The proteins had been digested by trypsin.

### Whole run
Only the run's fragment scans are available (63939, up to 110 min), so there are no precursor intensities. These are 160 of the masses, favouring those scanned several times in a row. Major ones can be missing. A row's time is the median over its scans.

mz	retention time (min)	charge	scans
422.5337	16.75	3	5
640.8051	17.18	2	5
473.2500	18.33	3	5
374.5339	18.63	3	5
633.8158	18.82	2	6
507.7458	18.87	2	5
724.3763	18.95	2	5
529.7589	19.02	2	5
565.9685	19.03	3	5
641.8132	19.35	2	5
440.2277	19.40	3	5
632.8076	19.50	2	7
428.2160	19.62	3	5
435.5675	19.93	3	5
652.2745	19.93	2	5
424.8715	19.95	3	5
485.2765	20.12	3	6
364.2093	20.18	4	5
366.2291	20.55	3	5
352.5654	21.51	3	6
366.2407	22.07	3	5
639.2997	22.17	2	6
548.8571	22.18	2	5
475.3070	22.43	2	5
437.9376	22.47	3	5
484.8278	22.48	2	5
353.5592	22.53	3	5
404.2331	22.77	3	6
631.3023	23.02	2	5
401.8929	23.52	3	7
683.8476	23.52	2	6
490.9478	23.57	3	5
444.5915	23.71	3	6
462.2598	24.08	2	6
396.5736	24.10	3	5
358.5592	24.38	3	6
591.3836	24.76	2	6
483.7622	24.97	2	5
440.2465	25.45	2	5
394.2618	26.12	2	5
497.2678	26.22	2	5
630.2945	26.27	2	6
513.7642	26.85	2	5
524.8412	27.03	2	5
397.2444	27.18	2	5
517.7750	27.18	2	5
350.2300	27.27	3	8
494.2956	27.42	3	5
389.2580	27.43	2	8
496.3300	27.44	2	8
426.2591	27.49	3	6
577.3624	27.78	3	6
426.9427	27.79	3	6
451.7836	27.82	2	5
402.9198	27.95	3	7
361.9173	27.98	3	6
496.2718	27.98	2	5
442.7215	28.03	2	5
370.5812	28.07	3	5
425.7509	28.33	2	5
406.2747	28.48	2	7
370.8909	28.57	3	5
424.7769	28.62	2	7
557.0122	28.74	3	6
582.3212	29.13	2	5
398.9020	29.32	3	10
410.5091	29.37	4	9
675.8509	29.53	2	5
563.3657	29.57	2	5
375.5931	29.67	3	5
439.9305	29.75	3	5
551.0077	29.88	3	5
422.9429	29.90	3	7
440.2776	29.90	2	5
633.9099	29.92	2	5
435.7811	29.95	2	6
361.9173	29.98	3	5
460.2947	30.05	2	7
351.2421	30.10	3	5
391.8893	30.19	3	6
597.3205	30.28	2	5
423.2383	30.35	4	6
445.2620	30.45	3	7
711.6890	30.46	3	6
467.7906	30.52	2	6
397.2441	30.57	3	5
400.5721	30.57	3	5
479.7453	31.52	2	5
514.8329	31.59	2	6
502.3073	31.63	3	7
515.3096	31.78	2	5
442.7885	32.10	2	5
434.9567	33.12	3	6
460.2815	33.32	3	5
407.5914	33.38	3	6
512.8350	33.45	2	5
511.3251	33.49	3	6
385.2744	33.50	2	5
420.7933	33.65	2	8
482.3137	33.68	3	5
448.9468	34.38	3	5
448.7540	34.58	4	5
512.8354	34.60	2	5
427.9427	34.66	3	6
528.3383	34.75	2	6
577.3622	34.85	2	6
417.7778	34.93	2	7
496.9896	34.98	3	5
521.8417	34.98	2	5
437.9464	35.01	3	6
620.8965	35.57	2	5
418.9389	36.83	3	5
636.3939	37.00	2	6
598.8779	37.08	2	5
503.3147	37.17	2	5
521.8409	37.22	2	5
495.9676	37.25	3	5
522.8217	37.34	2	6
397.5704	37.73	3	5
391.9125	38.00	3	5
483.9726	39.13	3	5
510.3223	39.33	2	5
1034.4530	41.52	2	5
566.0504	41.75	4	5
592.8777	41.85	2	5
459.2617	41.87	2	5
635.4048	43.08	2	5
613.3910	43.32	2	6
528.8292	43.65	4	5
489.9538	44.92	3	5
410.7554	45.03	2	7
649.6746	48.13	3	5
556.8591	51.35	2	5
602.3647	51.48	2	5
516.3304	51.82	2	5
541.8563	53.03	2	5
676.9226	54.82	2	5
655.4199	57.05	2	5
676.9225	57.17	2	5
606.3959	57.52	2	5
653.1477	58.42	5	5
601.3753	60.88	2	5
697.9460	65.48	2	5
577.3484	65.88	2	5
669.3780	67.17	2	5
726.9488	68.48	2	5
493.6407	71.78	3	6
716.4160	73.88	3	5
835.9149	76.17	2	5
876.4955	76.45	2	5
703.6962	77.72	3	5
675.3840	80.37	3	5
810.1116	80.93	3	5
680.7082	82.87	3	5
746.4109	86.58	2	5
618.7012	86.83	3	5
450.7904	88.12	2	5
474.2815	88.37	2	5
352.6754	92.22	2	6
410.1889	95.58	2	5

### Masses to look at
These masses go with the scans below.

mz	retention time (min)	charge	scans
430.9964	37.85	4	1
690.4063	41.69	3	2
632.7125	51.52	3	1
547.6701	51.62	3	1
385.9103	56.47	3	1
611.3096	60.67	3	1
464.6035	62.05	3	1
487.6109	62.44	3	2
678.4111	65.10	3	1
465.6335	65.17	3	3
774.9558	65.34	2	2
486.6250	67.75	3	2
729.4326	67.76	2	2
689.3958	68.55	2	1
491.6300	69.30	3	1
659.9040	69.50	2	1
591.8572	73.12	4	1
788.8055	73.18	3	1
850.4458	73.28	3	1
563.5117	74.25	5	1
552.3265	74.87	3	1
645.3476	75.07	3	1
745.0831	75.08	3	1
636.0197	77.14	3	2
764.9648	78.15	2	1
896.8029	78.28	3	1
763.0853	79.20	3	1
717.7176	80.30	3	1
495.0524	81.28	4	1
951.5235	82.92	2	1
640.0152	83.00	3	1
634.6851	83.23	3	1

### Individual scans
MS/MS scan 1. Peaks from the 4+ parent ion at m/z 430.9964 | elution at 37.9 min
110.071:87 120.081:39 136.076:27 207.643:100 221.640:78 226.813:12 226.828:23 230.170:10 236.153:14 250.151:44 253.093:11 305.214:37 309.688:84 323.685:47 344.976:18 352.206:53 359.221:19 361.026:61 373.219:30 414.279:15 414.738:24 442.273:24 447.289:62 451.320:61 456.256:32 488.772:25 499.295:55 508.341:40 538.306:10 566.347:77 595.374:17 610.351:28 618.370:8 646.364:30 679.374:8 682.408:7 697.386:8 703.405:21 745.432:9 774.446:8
Marked peaks:
y1 +K[+304.2071]	451.320
y2 +D	566.347
y3 +H	703.405
y3++	352.206
y4 +A	774.446
y6++ +TT	488.772
y7++ +V	538.306
b1 +[+304.2071]-H	442.273
b1++	221.640
b2 +G	499.295
b2++	250.151
b3 +F	646.364
b3++	323.685
b4 +V	745.432
b4++	373.219
b5-H2O++	414.738
a1	414.279
a3	618.370
HD internal	253.093
imm. H	110.071
imm. F	120.081
whole tag	305.214
Best match: [+304.2071]-HGFVTTAHDK[+304.2071] [high]

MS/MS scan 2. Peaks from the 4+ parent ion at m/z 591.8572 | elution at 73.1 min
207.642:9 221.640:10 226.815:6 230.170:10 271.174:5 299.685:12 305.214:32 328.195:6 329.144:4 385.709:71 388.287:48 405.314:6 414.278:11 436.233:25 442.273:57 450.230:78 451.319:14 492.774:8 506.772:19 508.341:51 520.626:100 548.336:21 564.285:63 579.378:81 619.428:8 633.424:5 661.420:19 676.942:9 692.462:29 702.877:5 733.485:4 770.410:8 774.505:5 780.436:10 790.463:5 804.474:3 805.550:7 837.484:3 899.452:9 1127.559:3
Marked peaks:
y1 +K[+304.2071]	451.319
y2 +G	508.341
y3 +A	579.378
y4 +L	692.462
y5 +L	805.550
y6++ +K[+304.2071]	619.428
y7++ +D	676.942
y8++ +L	733.485
b1 +[+304.2071]-H	442.273
b1++	221.640
b2++ +V	271.174
b3++ +G	299.685
b4++ +G	328.195
b5 +D	770.410
b5++	385.709
b6 +E	899.452
b6++	450.230
b7++ +L	506.772
b8 +D	1127.559
b8++	564.285
b9++ +K[+304.2071]	780.436
b9+++	520.626
a1	414.278
VGGD internal	329.144
DK[+304.2071] internal	548.336
LDK[+304.2071] internal	661.420
LDK[+304.2071]L internal	774.505
ELDK[+304.2071] internal	790.463
whole tag	305.214
Best match: [+304.2071]-HVGGDELDK[+304.2071]LLAGK[+304.2071] [high]

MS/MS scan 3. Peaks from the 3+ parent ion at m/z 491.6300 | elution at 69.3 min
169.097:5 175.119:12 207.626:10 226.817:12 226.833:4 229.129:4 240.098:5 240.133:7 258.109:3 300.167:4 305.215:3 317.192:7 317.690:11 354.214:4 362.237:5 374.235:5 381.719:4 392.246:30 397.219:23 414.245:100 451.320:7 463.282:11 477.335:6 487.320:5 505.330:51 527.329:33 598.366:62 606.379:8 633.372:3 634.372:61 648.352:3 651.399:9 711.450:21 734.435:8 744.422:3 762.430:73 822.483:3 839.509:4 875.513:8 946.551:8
Marked peaks:
y1 +R	175.119
y3 +AA	317.192
y4 +P	414.245
y4++	207.626
y5 +I	527.329
y6 +A	598.366
y7 +L	711.450
y8 +Q	839.509
b1 +[+304.2071]-S	392.246
b2 +L	505.330
b3 +E	634.372
b4 +Q	762.430
b5 +L	875.513
b6 +A	946.551
y2-NH3	229.129
y3-NH3	300.167
y4-NH3	397.219
y8-NH3	822.483
b2-H2O	487.320
b4-H2O	744.422
a2	477.335
a3	606.379
a4	734.435
PA internal	169.097
EQ-H2O internal	240.098
PAA internal	240.133
EQ internal	258.109
whole tag	305.215
Best match: [+304.2071]-SLEQLAIPAAR [high]

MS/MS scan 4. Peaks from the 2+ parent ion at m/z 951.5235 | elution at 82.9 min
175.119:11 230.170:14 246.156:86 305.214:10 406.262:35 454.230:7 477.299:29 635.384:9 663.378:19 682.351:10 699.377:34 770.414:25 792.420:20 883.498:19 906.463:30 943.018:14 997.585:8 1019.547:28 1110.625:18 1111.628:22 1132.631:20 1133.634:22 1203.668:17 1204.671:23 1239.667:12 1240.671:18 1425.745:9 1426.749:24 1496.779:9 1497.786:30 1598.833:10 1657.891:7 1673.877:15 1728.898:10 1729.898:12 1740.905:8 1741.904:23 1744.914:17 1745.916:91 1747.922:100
Marked peaks:
y1 +R	175.119
y2 +A	246.156
y6	699.377
y7 +A	770.414
y8 +I	883.498
y10 +NI	1110.625
y11 +E	1239.667
y12 +W	1425.745
y13 +A	1496.779
b1 +[+304.2071]-T	406.262
b2 +A	477.299
b3 +W	663.378
b4 +E	792.420
b5 +N	906.463
b6 +I	1019.547
b7 +I	1132.631
b8 +A	1203.668
y6-NH3	682.351
a3	635.384
p-NH3++	943.018
PQLD internal	454.230
whole tag	305.214
y10 isotope	1111.628
b7 isotope	1133.634
b8 isotope	1204.671
y11 isotope	1240.671
Best match: [+304.2071]-TAWENIIAPQLDAR [high]

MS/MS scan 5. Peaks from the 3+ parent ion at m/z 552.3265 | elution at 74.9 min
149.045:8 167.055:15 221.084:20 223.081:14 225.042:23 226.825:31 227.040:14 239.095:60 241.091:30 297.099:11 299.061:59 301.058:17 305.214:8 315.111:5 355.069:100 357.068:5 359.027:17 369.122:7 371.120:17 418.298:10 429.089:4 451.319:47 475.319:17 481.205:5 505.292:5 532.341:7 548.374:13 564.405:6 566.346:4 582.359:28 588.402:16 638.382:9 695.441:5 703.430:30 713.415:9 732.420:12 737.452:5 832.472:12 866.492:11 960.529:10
Marked peaks:
y1 +K[+304.2071]	451.319
y2 +M	582.359
y3 +L	695.441
b1 +[+304.2071]-L	418.298
b2 +G	475.319
b3 +L	588.402
b4 +D	703.430
b5 +E	832.472
b6 +Q	960.529
whole tag	305.214
Best match: [+304.2071]-LGLDEQLMK[+304.2071] [high]

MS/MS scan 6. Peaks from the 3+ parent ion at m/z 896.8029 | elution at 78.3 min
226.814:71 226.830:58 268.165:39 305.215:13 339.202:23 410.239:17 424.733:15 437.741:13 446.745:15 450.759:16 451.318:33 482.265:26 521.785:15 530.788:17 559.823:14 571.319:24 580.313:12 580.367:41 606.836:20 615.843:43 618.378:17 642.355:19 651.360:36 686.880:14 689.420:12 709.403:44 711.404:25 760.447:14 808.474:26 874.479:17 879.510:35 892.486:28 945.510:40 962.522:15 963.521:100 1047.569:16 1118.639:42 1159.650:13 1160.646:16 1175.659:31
Marked peaks:
y1 +K[+304.2071]	451.318
y2 +E	580.367
y3 +M	711.404
y4++ +H	424.733
b3 +[+304.2071]-EAL	618.378
b4 +A	689.420
b5 +A	760.447
b8 +TGE	1047.569
b9 +L	1160.646
whole tag	305.215
Best match: [+304.2071]-EALAATGELFQGYNAHMEK[+304.2071] [high]

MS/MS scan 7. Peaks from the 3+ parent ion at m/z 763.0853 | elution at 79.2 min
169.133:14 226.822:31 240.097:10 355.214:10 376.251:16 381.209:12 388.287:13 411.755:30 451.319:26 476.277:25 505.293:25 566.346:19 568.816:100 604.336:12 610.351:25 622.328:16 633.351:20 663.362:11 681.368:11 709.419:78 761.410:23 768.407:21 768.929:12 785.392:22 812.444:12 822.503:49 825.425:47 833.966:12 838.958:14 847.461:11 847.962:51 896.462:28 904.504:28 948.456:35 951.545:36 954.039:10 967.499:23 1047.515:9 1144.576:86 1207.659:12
Marked peaks:
y1 +K[+304.2071]	451.319
y2 +D	566.346
y3 +D	681.368
y4 +S	768.407
y5 +G	825.425
y6 +A	896.462
y7 +A	967.499
b3 +[+304.2071]-FSA	610.351
b4 +V	709.419
b5 +L	822.503
b6 +E	951.545
b9 +QGA	1207.659
y3-H2O	663.362
Best match: [+304.2071]-FSAVLEQGAIAAGSDDK[+304.2071] [high]
Probably co-isolated: [+304.2071]-AEQQLDK[+304.2071]DSAIVPVYYYVNAR, 4+, precursor 763.42. Ions: b2 505.293, y5 622.328, b3 633.351, b4 761.410, y6 785.392, y7 948.456, y9 1144.576

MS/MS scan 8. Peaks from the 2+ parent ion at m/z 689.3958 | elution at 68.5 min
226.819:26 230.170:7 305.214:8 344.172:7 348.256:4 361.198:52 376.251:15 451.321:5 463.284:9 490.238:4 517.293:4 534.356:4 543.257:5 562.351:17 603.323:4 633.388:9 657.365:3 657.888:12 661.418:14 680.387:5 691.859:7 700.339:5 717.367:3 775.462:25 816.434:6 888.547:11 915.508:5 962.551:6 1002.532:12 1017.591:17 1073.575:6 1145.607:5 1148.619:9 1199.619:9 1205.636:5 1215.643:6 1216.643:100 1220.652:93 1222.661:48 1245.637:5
Marked peaks:
y2 +WR	361.198
y3 +E	490.238
y4 +I	603.323
y5 +N	717.367
y6 +V	816.434
y7 +V	915.508
y8 +S	1002.532
b1 +[+304.2071]-A	376.251
b2 +S	463.284
b3 +V	562.351
b4 +V	661.418
b5 +N	775.462
b6 +I	888.547
b7 +E	1017.591
y2-NH3	344.172
y5-NH3	700.339
a1	348.256
a3	534.356
p-H2O++	680.387
NIEW internal	543.257
whole tag	305.214
Best match: [+304.2071]-ASVVNIEWR [high]

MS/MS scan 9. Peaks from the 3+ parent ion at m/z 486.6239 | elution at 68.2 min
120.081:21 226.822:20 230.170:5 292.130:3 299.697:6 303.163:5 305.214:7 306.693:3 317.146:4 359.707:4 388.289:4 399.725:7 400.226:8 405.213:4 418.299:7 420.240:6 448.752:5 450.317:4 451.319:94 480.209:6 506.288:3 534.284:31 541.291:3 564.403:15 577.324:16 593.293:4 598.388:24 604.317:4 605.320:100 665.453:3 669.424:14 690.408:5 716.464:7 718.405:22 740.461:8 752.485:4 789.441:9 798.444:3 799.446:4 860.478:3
Marked peaks:
y1 +K[+304.2071]	451.319
y2 +F	598.388
y2++	299.697
y3 +A	669.424
y4 +A	740.461
b1 +[+304.2071]-D	420.240
b2 +N	534.284
b3 +A	605.320
b4 +L	718.405
b5 +A	789.441
b6 +A	860.478
a2	506.288
a3	577.324
a4	690.408
imm. F	120.081
whole tag	305.214
Best match: [+304.2071]-DNALAAFK[+304.2071] [high]

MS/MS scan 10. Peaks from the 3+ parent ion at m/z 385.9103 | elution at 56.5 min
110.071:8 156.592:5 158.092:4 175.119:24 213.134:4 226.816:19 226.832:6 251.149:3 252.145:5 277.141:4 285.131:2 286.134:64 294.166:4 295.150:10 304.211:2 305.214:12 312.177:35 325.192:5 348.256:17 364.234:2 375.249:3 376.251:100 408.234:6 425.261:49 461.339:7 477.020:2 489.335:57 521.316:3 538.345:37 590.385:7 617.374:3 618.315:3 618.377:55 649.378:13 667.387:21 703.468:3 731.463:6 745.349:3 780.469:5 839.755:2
Marked peaks:
y1 +R	175.119
y2 +H	312.177
y2++	156.592
y3 +L	425.261
y3++	213.134
y4 +L	538.345
y5 +E	667.387
y6 +I	780.469
b1 +[+304.2071]-A	376.251
b2 +I	489.335
b3 +E	618.377
b4 +L	731.463
y1-NH3	158.092
y2-H2O	294.166
y2-NH3	295.150
y3-NH3	408.234
y4-NH3	521.316
y5-H2O	649.378
y5-H2O++	325.192
a1	348.256
a2	461.339
a3	590.385
a4	703.468
LH internal	251.149
LLH internal	364.234
imm. H	110.071
whole tag	305.214
Best match: [+304.2071]-AIELLHR [high]

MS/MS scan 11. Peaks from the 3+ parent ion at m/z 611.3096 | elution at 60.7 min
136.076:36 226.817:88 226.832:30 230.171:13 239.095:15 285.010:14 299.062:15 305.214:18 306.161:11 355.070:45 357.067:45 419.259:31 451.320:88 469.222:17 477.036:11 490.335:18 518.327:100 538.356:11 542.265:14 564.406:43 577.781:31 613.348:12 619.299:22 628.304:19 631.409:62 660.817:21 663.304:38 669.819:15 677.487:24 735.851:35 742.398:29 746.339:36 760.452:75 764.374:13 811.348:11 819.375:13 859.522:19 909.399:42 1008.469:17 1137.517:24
Marked peaks:
y2 +MR	306.161
y3 +Y	469.222
y5 +GH	663.304
y12++	735.851
b2 +[+304.2071]-GG	419.259
b3 +V	518.327
b4 +L	631.409
b5 +E	760.452
b6 +V	859.522
y6-CH4SO	746.339
y7-CH4SO	909.399
y8-CH4SO	1008.469
y9-CH4SO	1137.517
a3	490.335
imm. Y	136.076
whole tag	305.214
Best match: [+304.2071]-GGVLEVYM[+15.9949]GHYMR [high]

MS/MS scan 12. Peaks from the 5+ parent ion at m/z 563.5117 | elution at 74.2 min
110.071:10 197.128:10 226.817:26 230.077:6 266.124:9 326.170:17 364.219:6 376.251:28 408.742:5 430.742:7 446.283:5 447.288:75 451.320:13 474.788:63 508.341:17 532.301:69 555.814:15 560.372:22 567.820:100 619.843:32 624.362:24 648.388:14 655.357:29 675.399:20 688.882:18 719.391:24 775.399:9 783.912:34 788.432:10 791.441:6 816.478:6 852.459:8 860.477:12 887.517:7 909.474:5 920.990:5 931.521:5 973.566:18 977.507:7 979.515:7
Marked peaks:
y1 +K[+304.2071]	451.320
y5++	474.788
y6++ +N[+0.9840]	532.301
y7++ +A	567.820
y8++ +L	624.362
y9++ +E	688.882
y11++ +AQ	788.432
y12++ +Q	852.459
y13++ +H	920.990
b1 +[+304.2071]-A	376.251
b2 +A	447.288
b3 +I	560.372
b4 +D	675.399
b6 +NA	860.477
b7 +I	973.566
b8++ +H	555.814
b9++ +Q	619.843
b10++ +A	655.357
b11++ +Q	719.391
b12++ +E	783.912
b12-NH3++	775.399
DN internal	230.077
HQ internal	266.124
imm. H	110.071
Best match: [+304.2071]-AAIDNAIHQAQELAN[+0.9840]GFHRK[+304.2071] [high]

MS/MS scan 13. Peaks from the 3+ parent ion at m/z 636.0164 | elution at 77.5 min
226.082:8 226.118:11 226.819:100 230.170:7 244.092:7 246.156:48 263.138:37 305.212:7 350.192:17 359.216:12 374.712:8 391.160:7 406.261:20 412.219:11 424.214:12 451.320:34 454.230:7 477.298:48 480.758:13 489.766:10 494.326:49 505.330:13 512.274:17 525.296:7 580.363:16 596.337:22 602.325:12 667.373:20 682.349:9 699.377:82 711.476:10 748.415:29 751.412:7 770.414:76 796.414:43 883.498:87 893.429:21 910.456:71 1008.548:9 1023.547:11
Relative to scan 4, this peptide measures about 3.99 Da heavier. The peaks in common include scan 4's b1, b2, y2, y6, y7 and y8. Moved by the same mass: that scan's b3 to 667.373, b4 to 796.414, b5 to 910.456, b6 to 1023.547.
Marked peaks:
y2 +AR	246.156
y5 +QLD	602.325
y6 +P	699.377
y6++	350.192
y7 +A	770.414
y8 +I	883.498
b1 +[+304.2071]-T	406.261
b2 +A	477.298
b3 +W[+3.9949]	667.373
b4 +E	796.414
b5 +N	910.456
b6 +I	1023.547
y6-NH3	682.349
b5-NH3	893.429
EN-H2O internal	226.082
PQ internal	226.118
EN internal	244.092
AW[+3.9949]E internal	391.160
PQLD internal	454.230
whole tag	305.212
Best match: [+304.2071]-TAW[+3.9949]ENIIAPQLDAR [fairly high]

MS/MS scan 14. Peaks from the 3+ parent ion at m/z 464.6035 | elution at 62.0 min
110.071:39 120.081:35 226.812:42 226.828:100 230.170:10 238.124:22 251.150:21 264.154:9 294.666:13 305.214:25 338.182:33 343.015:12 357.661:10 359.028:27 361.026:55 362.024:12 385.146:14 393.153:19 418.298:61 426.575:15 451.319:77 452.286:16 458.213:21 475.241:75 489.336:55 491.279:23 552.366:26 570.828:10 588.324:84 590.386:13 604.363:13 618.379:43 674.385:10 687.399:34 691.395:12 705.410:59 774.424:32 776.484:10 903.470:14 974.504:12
Marked peaks:
y2 +YR	338.182
y3 +H	475.241
y3++	238.124
y4 +L	588.324
y4++	294.666
y5 +V	687.399
y6 +S	774.424
y7 +E	903.470
y8 +A	974.504
b1 +[+304.2071]-L	418.298
b2 +A	489.336
b3 +E	618.379
b4 +S	705.410
y3-NH3	458.213
a3	590.386
LH internal	251.150
imm. H	110.071
whole tag	305.214
Best match: [+304.2071]-LAESVLHYR [high]

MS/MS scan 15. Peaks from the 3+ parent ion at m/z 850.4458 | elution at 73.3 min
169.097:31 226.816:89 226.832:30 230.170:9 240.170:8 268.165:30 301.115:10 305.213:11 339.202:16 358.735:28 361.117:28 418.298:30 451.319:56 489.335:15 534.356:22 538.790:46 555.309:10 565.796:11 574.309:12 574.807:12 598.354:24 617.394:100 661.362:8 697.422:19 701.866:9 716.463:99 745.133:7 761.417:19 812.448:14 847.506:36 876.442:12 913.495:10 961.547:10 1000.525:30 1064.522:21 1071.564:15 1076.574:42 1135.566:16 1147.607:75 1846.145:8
Marked peaks:
y1 +K[+304.2071]	451.319
y2 +M[+15.9949]	598.354
y3 +Y	761.417
y4 +D	876.442
y6 +ST	1064.522
y7 +A	1135.566
y10++ +PAV	701.866
b1 +[+304.2071]-I	418.298
b2 +A	489.335
b3 +Q	617.394
b4 +V	716.463
b5 +M	847.506
b6 +N	961.547
b7 +D	1076.574
b8 +A	1147.607
y2-CH4SO	534.356
y3-CH4SO	697.422
y4-CH4SO	812.448
y5-CH4SO	913.495
y6-CH4SO	1000.525
y7-CH4SO	1071.564
AP internal	169.097
PAV internal	268.165
NDA internal	301.115
APAV internal	339.202
MND internal	361.117
whole tag	305.213
Best match: [+304.2071]-IAQVMNDAPAVASTDYM[+15.9949]K[+304.2071] [high]

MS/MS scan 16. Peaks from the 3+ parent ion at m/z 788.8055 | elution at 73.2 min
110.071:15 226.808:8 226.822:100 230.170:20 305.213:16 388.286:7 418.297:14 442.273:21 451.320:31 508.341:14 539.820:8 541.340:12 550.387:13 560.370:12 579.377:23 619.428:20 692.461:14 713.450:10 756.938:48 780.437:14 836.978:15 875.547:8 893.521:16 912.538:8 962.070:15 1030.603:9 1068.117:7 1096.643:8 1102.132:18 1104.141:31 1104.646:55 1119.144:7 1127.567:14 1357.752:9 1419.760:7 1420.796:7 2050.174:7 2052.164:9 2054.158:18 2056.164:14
The same neutral mass as scan 2, at another charge and at about the same time. Shared peaks include that scan's b1, b8, b9++, y1, y2, y3, y4 and y6++.
Marked peaks:
y1 +K[+304.2071]	451.320
y2 +G	508.341
y3 +A	579.377
y4 +L	692.461
y6++ +K[+304.2071]L	619.428
y12++	912.538
y13++ +V	962.070
b1 +[+304.2071]-H	442.273
b2 +V	541.340
b8	1127.567
b9++ +K[+304.2071]	780.437
b10++ +L	836.978
b11++ +L	893.521
imm. H	110.071
whole tag	305.213
Best match: [+304.2071]-HVGGDELDK[+304.2071]LLAGK[+304.2071] [high]

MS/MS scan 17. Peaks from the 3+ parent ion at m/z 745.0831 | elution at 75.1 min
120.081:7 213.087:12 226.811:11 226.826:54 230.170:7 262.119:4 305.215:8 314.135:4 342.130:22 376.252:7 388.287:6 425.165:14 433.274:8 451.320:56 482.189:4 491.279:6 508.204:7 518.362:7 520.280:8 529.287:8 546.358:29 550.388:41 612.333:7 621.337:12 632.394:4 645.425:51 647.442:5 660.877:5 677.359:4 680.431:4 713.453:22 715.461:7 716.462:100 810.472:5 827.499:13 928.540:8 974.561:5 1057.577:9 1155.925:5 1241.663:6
Marked peaks:
y1 +K[+304.2071]	451.320
y2 +V	550.388
y3 +Y	713.453
y4 +N	827.499
y5 +F	974.561
b1 +[+304.2071]-A	376.252
b2 +G	433.274
b3 +L	546.358
b4 +V	645.425
b5 +A	716.462
b7 +PD	928.540
b8 +E	1057.577
y4-NH3	810.472
b10-H2O	1241.663
a3	518.362
PD internal	213.087
FN internal	262.119
PDE internal	342.130
imm. F	120.081
whole tag	305.215
Best match: [+304.2071]-AGLVAPDETTFNYVK[+304.2071] [high]

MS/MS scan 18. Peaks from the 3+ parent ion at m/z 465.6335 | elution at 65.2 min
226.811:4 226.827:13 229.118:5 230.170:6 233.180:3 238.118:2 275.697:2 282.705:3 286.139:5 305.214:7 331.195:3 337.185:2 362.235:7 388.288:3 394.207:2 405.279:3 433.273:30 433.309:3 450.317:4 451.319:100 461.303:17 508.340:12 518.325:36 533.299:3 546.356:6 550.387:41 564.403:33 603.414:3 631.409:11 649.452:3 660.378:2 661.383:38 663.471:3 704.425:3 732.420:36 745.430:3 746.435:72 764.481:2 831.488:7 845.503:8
Marked peaks:
y1 +K[+304.2071]	451.319
y2 +V	550.387
y2++	275.697
y3 +V	649.452
y4 +D	764.481
b1 +[+304.2071]-G	362.235
b2 +V	461.303
b3 +G	518.325
b4 +L	631.409
b5 +D	746.435
b6 +V	845.503
a2	433.309
a4	603.414
LD internal	229.118
GLD internal	286.139
whole tag	305.214
Best match: [+304.2071]-GVGLDVVK[+304.2071] [high]
Probably co-isolated: [+304.2071]-QIDAVLK[+304.2071], 3+, precursor 465.63. Ions: b2 546.356, y2 564.403, b3 661.383, y3 663.471, b4 732.420, b5 831.488

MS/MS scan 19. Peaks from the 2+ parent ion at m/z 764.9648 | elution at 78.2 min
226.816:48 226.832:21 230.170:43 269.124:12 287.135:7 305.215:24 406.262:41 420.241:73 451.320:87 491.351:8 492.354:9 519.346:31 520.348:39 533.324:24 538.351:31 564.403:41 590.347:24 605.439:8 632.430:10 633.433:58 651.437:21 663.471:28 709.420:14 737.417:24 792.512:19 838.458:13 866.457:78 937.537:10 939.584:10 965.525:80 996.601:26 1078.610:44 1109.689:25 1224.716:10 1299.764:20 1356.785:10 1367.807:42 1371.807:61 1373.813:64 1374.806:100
Marked peaks:
y1 +K[+304.2071]	451.320
y2 +I	564.403
y3 +V	663.471
y4 +E	792.512
y5 +F	939.584
y6 +G	996.601
y7 +L	1109.689
b1 +[+304.2071]-D	420.241
b2 +L	533.324
b3 +G	590.347
b4 +F	737.417
b5 +E	866.457
b6 +V	965.525
b7 +I	1078.610
a4	709.420
a5	838.458
a6	937.537
whole tag	305.215
Best match: [+304.2071]-DLGFEVIK[+304.2071] [high]

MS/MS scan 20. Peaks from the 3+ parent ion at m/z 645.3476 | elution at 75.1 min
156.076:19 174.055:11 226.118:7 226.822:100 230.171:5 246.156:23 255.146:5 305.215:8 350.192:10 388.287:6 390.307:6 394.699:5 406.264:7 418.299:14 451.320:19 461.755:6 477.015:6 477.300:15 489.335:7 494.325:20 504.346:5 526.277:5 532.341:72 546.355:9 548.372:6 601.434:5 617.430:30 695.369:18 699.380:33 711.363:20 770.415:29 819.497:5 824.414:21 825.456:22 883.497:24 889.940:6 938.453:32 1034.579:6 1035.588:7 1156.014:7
Relative to scan 4, the neutral mass is about 31.99 Da heavier. The peaks in common include scan 4's b1, b2, y2, y6, y7 and y8. Moved by the same mass: that scan's b3 to 695.369, b4 to 824.414, b5 to 938.453.
Marked peaks:
y2 +AR	246.156
y6	699.380
y6++	350.192
y7 +A	770.415
y8 +I	883.497
b1 +[+304.2071]-T	406.264
b2 +A	477.300
b3 +W[+31.9898]	695.369
b4 +E	824.414
b5 +N	938.453
whole tag	305.215
Best match: [+304.2071]-TAW[+31.9898]ENIIAPQLDAR [fairly high]

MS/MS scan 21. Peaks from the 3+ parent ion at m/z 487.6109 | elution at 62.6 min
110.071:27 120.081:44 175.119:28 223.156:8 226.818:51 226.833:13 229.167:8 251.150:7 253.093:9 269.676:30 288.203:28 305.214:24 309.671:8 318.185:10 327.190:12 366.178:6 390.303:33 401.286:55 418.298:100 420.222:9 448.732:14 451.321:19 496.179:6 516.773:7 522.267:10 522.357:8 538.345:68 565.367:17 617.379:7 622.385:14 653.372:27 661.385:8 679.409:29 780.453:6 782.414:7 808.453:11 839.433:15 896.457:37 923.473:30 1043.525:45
Marked peaks:
y1 +R	175.119
y2 +I	288.203
y3 +I	401.286
y4 +H	538.345
y4++	269.676
y5 +D	653.372
y5++	327.190
y6 +E	782.414
y7 +G	839.433
y7++	420.222
y8 +G	896.457
y8++	448.732
y9 +F	1043.525
y9++	522.267
b1 +[+304.2071]-I	418.298
b2 +F	565.367
b3 +G	622.385
b4 +G	679.409
b5 +E	808.453
b6 +D	923.473
y5-H2O++	318.185
a1	390.303
a5	780.453
HI-CO internal	223.156
HI internal	251.150
DH internal	253.093
DHI internal	366.178
imm. H	110.071
imm. F	120.081
whole tag	305.214
Best match: [+304.2071]-IFGGEDHIIR [high]

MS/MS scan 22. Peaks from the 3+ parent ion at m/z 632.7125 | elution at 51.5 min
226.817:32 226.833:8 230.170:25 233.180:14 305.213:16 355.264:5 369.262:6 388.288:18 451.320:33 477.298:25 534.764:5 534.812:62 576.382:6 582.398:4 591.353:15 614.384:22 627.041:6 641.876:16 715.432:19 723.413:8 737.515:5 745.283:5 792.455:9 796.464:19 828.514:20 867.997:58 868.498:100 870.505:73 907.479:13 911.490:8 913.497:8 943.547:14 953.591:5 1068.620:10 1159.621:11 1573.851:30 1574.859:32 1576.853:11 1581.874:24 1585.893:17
Marked peaks:
y1 +K[+304.2071]	451.320
y2 +Y	614.384
y3 +T	715.432
y4 +L	828.514
y5 +D	943.547
y7 +TD	1159.621
b1 +[+304.2071]-K[+304.2071]	737.515
b1++	369.262
b3 +TD	953.591
b3++	477.298
b4 +D	1068.620
b4++	534.812
b5++ +L	591.353
b6++ +T	641.876
b7++ +Y	723.413
p-NH3+++	627.041
whole tag	305.213
Best match: [+304.2071]-K[+304.2071]TDDLTYK[+304.2071] [high]

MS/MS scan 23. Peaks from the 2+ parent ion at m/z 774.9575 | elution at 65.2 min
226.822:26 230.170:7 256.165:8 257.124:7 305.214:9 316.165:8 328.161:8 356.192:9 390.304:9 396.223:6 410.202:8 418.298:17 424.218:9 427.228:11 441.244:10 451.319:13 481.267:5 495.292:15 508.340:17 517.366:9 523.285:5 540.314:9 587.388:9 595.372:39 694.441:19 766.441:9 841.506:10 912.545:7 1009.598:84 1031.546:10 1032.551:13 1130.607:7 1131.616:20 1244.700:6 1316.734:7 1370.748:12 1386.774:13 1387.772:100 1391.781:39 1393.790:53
Marked peaks:
y1 +K[+304.2071]	451.319
y2 +G	508.340
y3 +S	595.372
y4 +V	694.441
y5 +F	841.506
y6 +A	912.545
y7 +P	1009.598
b3 +IAA	256.165
b5 +AN	441.244
b6 +V	540.314
b5-NH3	424.218
b6-NH3	523.285
p-NH3++	766.441
AAN internal	257.124
PAF internal	316.165
AAAN internal	328.161
AANV internal	356.192
whole tag	305.214
Best match: IAAANVPAFVSGK[+304.2071] [high]

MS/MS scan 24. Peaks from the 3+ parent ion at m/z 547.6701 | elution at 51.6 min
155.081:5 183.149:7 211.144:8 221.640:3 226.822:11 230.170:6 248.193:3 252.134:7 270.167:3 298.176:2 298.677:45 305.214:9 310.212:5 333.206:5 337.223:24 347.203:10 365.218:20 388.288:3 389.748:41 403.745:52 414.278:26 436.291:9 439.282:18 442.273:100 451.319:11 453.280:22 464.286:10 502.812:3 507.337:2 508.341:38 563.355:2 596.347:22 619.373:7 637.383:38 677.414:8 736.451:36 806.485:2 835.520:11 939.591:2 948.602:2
Marked peaks:
y1 +K[+304.2071]	451.319
y2 +G	508.341
y3 +E	637.383
y4 +V	736.451
y5 +V	835.520
y6 +L	948.602
b1 +[+304.2071]-H	442.273
b1++	221.640
b2++ +P	270.167
b3 +G	596.347
b3++	298.677
b4++ +P	347.203
b5 +L	806.485
b5++	403.745
b6++ +V	453.280
b7++ +V	502.812
y3-H2O	619.373
a1	414.278
PG internal	155.081
PL-CO internal	183.149
PL internal	211.144
PGP internal	252.134
PLV internal	310.212
PGPL internal	365.218
PGPLV internal	464.286
PGPLVV internal	563.355
whole tag	305.214
Best match: [+304.2071]-HPGPLVVEGK[+304.2071] [high]

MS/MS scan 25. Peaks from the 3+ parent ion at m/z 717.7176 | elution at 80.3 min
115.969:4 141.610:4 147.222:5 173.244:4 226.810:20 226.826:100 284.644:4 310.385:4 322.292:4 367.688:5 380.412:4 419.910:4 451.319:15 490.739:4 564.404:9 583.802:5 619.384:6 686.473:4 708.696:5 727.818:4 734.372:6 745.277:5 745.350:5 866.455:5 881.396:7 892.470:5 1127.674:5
Marked peaks:
y1 +K[+304.2071]	451.319
y2 +I	564.404
b4	734.372
b5 +M[+15.9949]	881.396
Best match: [+304.2071]-QDDAM[+15.9949]VAFQNFIK[+304.2071] [fairly high]

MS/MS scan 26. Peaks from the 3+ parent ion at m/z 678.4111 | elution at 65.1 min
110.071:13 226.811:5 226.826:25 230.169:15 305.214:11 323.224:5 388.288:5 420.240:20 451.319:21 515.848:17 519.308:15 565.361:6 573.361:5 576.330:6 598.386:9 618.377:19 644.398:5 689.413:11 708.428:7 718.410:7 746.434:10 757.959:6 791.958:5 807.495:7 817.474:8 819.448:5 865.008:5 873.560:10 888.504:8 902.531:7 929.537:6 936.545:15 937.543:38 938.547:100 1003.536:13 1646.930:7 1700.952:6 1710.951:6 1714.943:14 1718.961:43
Marked peaks:
y1 +K[+304.2071]	451.319
y2 +F	598.386
y3++ +K[+304.2071]	515.848
y4++ +D	573.361
y6++ +AA	644.398
y7++ +Q	708.428
y8++ +V	757.959
y9++ +V	807.495
b1 +[+304.2071]-D	420.240
b2 +V	519.308
b3 +V	618.377
b4 +Q	746.434
b5 +A	817.474
b6 +A	888.504
b7 +D	1003.536
b9++ +K[+304.2071]F	791.958
whole tag	305.214
Best match: [+304.2071]-DVVQAADK[+304.2071]FK[+304.2071] [high]

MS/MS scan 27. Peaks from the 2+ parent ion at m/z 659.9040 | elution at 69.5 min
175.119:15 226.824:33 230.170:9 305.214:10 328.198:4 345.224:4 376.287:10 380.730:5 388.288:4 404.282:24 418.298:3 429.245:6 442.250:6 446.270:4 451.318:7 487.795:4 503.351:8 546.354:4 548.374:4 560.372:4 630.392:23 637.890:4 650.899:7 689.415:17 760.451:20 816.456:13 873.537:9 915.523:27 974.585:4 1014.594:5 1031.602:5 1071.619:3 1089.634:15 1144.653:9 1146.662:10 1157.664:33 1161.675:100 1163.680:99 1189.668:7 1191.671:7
Marked peaks:
y1 +R	175.119
y3 +GL	345.224
y4 +T	446.270
y6 +AL	630.392
y8 +GE	816.456
y9 +V	915.523
b1 +[+304.2071]-V	404.282
b2 +V	503.351
b3 +G	560.372
b4 +E	689.415
b5 +A	760.451
b6 +L	873.537
b7 +T	974.585
b8 +G	1031.602
y3-NH3	328.198
y4-NH3	429.245
a1	376.287
p-H2O++	650.899
whole tag	305.214
Best match: [+304.2071]-VVGEALTGLR [high]

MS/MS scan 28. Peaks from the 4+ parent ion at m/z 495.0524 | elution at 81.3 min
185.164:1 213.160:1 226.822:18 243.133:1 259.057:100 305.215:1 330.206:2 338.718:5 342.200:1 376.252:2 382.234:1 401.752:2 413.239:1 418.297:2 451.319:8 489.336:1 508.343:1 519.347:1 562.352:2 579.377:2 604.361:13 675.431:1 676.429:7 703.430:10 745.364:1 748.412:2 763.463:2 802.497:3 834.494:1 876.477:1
Marked peaks:
y1 +K[+304.2071]	451.319
y2 +Q	579.377
y3 +P	676.429
y3++	338.718
y4 +S	763.463
y4++	382.234
y5 +A	834.494
b1 +[+304.2071]-A	376.252
b2 +L	489.336
b3 +D	604.361
b4 +V	703.430
b5 +V	802.497
y2-NH3	562.352
y3-NH3++	330.206
a4	675.431
VLE internal	342.200
DVVV internal	413.239
whole tag	305.215
Best match: [+304.2071]-ALDVVVLEASPQK[+304.2071] [high]

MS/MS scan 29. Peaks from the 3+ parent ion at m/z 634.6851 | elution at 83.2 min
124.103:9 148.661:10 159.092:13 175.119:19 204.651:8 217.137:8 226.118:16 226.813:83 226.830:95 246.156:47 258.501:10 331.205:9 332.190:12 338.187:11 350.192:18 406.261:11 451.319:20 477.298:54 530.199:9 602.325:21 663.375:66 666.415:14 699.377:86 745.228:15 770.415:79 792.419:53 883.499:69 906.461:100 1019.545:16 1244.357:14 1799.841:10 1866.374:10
The same neutral mass as scan 4, at another charge and at about the same time. Recurring here: that scan's b4, b5, b6, y1, y2, y6, y7 and y8.
Marked peaks:
y1 +R	175.119
y2 +A	246.156
y5 +QLD	602.325
y6 +P	699.377
y6++	350.192
y7 +A	770.415
y8 +I	883.499
b1 +[+304.2071]-T	406.261
b2 +A	477.298
b3 +W	663.375
b4 +E	792.419
b5 +N	906.461
b6 +I	1019.545
PQ internal	226.118
imm. W	159.092
Best match: [+304.2071]-TAWENIIAPQLDAR [high]

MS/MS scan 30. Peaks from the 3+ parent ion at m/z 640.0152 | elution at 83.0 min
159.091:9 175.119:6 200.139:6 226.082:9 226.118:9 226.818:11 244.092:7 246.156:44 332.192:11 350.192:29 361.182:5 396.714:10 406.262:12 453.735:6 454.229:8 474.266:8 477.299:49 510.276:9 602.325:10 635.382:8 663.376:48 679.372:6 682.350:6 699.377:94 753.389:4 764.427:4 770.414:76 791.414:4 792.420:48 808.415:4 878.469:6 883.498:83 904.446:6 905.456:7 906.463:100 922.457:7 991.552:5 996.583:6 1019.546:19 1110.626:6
Marked peaks: no assignments
Best match: no reliable match

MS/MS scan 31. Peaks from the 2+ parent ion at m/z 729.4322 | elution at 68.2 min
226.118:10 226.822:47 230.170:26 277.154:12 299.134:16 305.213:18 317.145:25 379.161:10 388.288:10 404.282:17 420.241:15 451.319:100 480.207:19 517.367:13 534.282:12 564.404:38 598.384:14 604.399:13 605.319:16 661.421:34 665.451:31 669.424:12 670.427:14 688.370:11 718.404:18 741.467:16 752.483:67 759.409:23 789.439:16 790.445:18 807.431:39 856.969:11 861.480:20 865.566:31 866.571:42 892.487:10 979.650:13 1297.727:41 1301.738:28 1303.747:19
Same neutral mass as scan 9, at another charge and at about the same time. Recurring here: that scan's b1, b2, b3, b4, b5, y1, y2 and y3.
Marked peaks:
y1 +K[+304.2071]	451.319
y2 +F	598.384
y3 +A	669.424
b1 +[+304.2071]-D	420.241
b2 +N	534.282
b3 +A	605.319
b4 +L	718.404
b5 +A	789.439
whole tag	305.213
Best match: [+304.2071]-DNALAAFK[+304.2071] [high]

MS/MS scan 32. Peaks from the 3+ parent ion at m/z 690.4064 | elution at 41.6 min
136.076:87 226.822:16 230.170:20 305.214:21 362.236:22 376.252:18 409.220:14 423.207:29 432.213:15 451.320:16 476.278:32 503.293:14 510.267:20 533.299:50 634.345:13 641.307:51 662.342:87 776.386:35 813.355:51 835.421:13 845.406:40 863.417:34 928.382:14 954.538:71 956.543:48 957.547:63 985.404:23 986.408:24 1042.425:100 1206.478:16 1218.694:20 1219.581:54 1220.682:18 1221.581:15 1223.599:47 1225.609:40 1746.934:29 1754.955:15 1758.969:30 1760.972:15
Marked peaks:
y1 +K[+304.2071]	451.320
b1 +[+304.2071]-A	376.252
imm. Y	136.076
whole tag	305.214
Best match: [+304.2071]-ATQTYESTK[+304.2071]K[+304.2071] [low]

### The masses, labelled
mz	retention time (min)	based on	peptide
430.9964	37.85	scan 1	[+304.2071]-HGFVTTAHDK[+304.2071]
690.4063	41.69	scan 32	[+304.2071]-ATQTYESTK[+304.2071]K[+304.2071] (uncertain)
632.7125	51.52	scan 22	[+304.2071]-K[+304.2071]TDDLTYK[+304.2071]
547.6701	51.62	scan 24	[+304.2071]-HPGPLVVEGK[+304.2071]
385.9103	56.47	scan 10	[+304.2071]-AIELLHR
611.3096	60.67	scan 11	[+304.2071]-GGVLEVYM[+15.9949]GHYMR
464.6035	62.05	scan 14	[+304.2071]-LAESVLHYR
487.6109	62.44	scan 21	[+304.2071]-IFGGEDHIIR
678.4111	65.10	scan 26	[+304.2071]-DVVQAADK[+304.2071]FK[+304.2071]
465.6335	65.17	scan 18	[+304.2071]-GVGLDVVK[+304.2071]
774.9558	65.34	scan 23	IAAANVPAFVSGK[+304.2071]
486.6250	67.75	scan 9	[+304.2071]-DNALAAFK[+304.2071]
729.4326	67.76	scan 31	[+304.2071]-DNALAAFK[+304.2071]
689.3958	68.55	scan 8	[+304.2071]-ASVVNIEWR
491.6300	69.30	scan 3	[+304.2071]-SLEQLAIPAAR
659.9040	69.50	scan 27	[+304.2071]-VVGEALTGLR
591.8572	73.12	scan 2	[+304.2071]-HVGGDELDK[+304.2071]LLAGK[+304.2071]
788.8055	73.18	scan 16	[+304.2071]-HVGGDELDK[+304.2071]LLAGK[+304.2071]
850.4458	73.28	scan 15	[+304.2071]-IAQVMNDAPAVASTDYM[+15.9949]K[+304.2071]
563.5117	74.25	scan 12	[+304.2071]-AAIDNAIHQAQELAN[+0.9840]GFHRK[+304.2071]
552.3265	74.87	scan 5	[+304.2071]-LGLDEQLMK[+304.2071]
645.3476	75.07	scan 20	[+304.2071]-TAW[+31.9898]ENIIAPQLDAR
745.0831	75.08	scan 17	[+304.2071]-AGLVAPDETTFNYVK[+304.2071]
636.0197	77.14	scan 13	[+304.2071]-TAW[+3.9949]ENIIAPQLDAR
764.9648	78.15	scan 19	[+304.2071]-DLGFEVIK[+304.2071]
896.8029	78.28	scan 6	[+304.2071]-EALAATGELFQGYNAHMEK[+304.2071]
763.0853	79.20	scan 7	[+304.2071]-FSAVLEQGAIAAGSDDK[+304.2071]
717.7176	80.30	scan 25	[+304.2071]-QDDAM[+15.9949]VAFQNFIK[+304.2071]
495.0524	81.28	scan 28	[+304.2071]-ALDVVVLEASPQK[+304.2071]
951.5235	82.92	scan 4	[+304.2071]-TAWENIIAPQLDAR
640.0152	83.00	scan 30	unassigned
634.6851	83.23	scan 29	[+304.2071]-TAWENIIAPQLDAR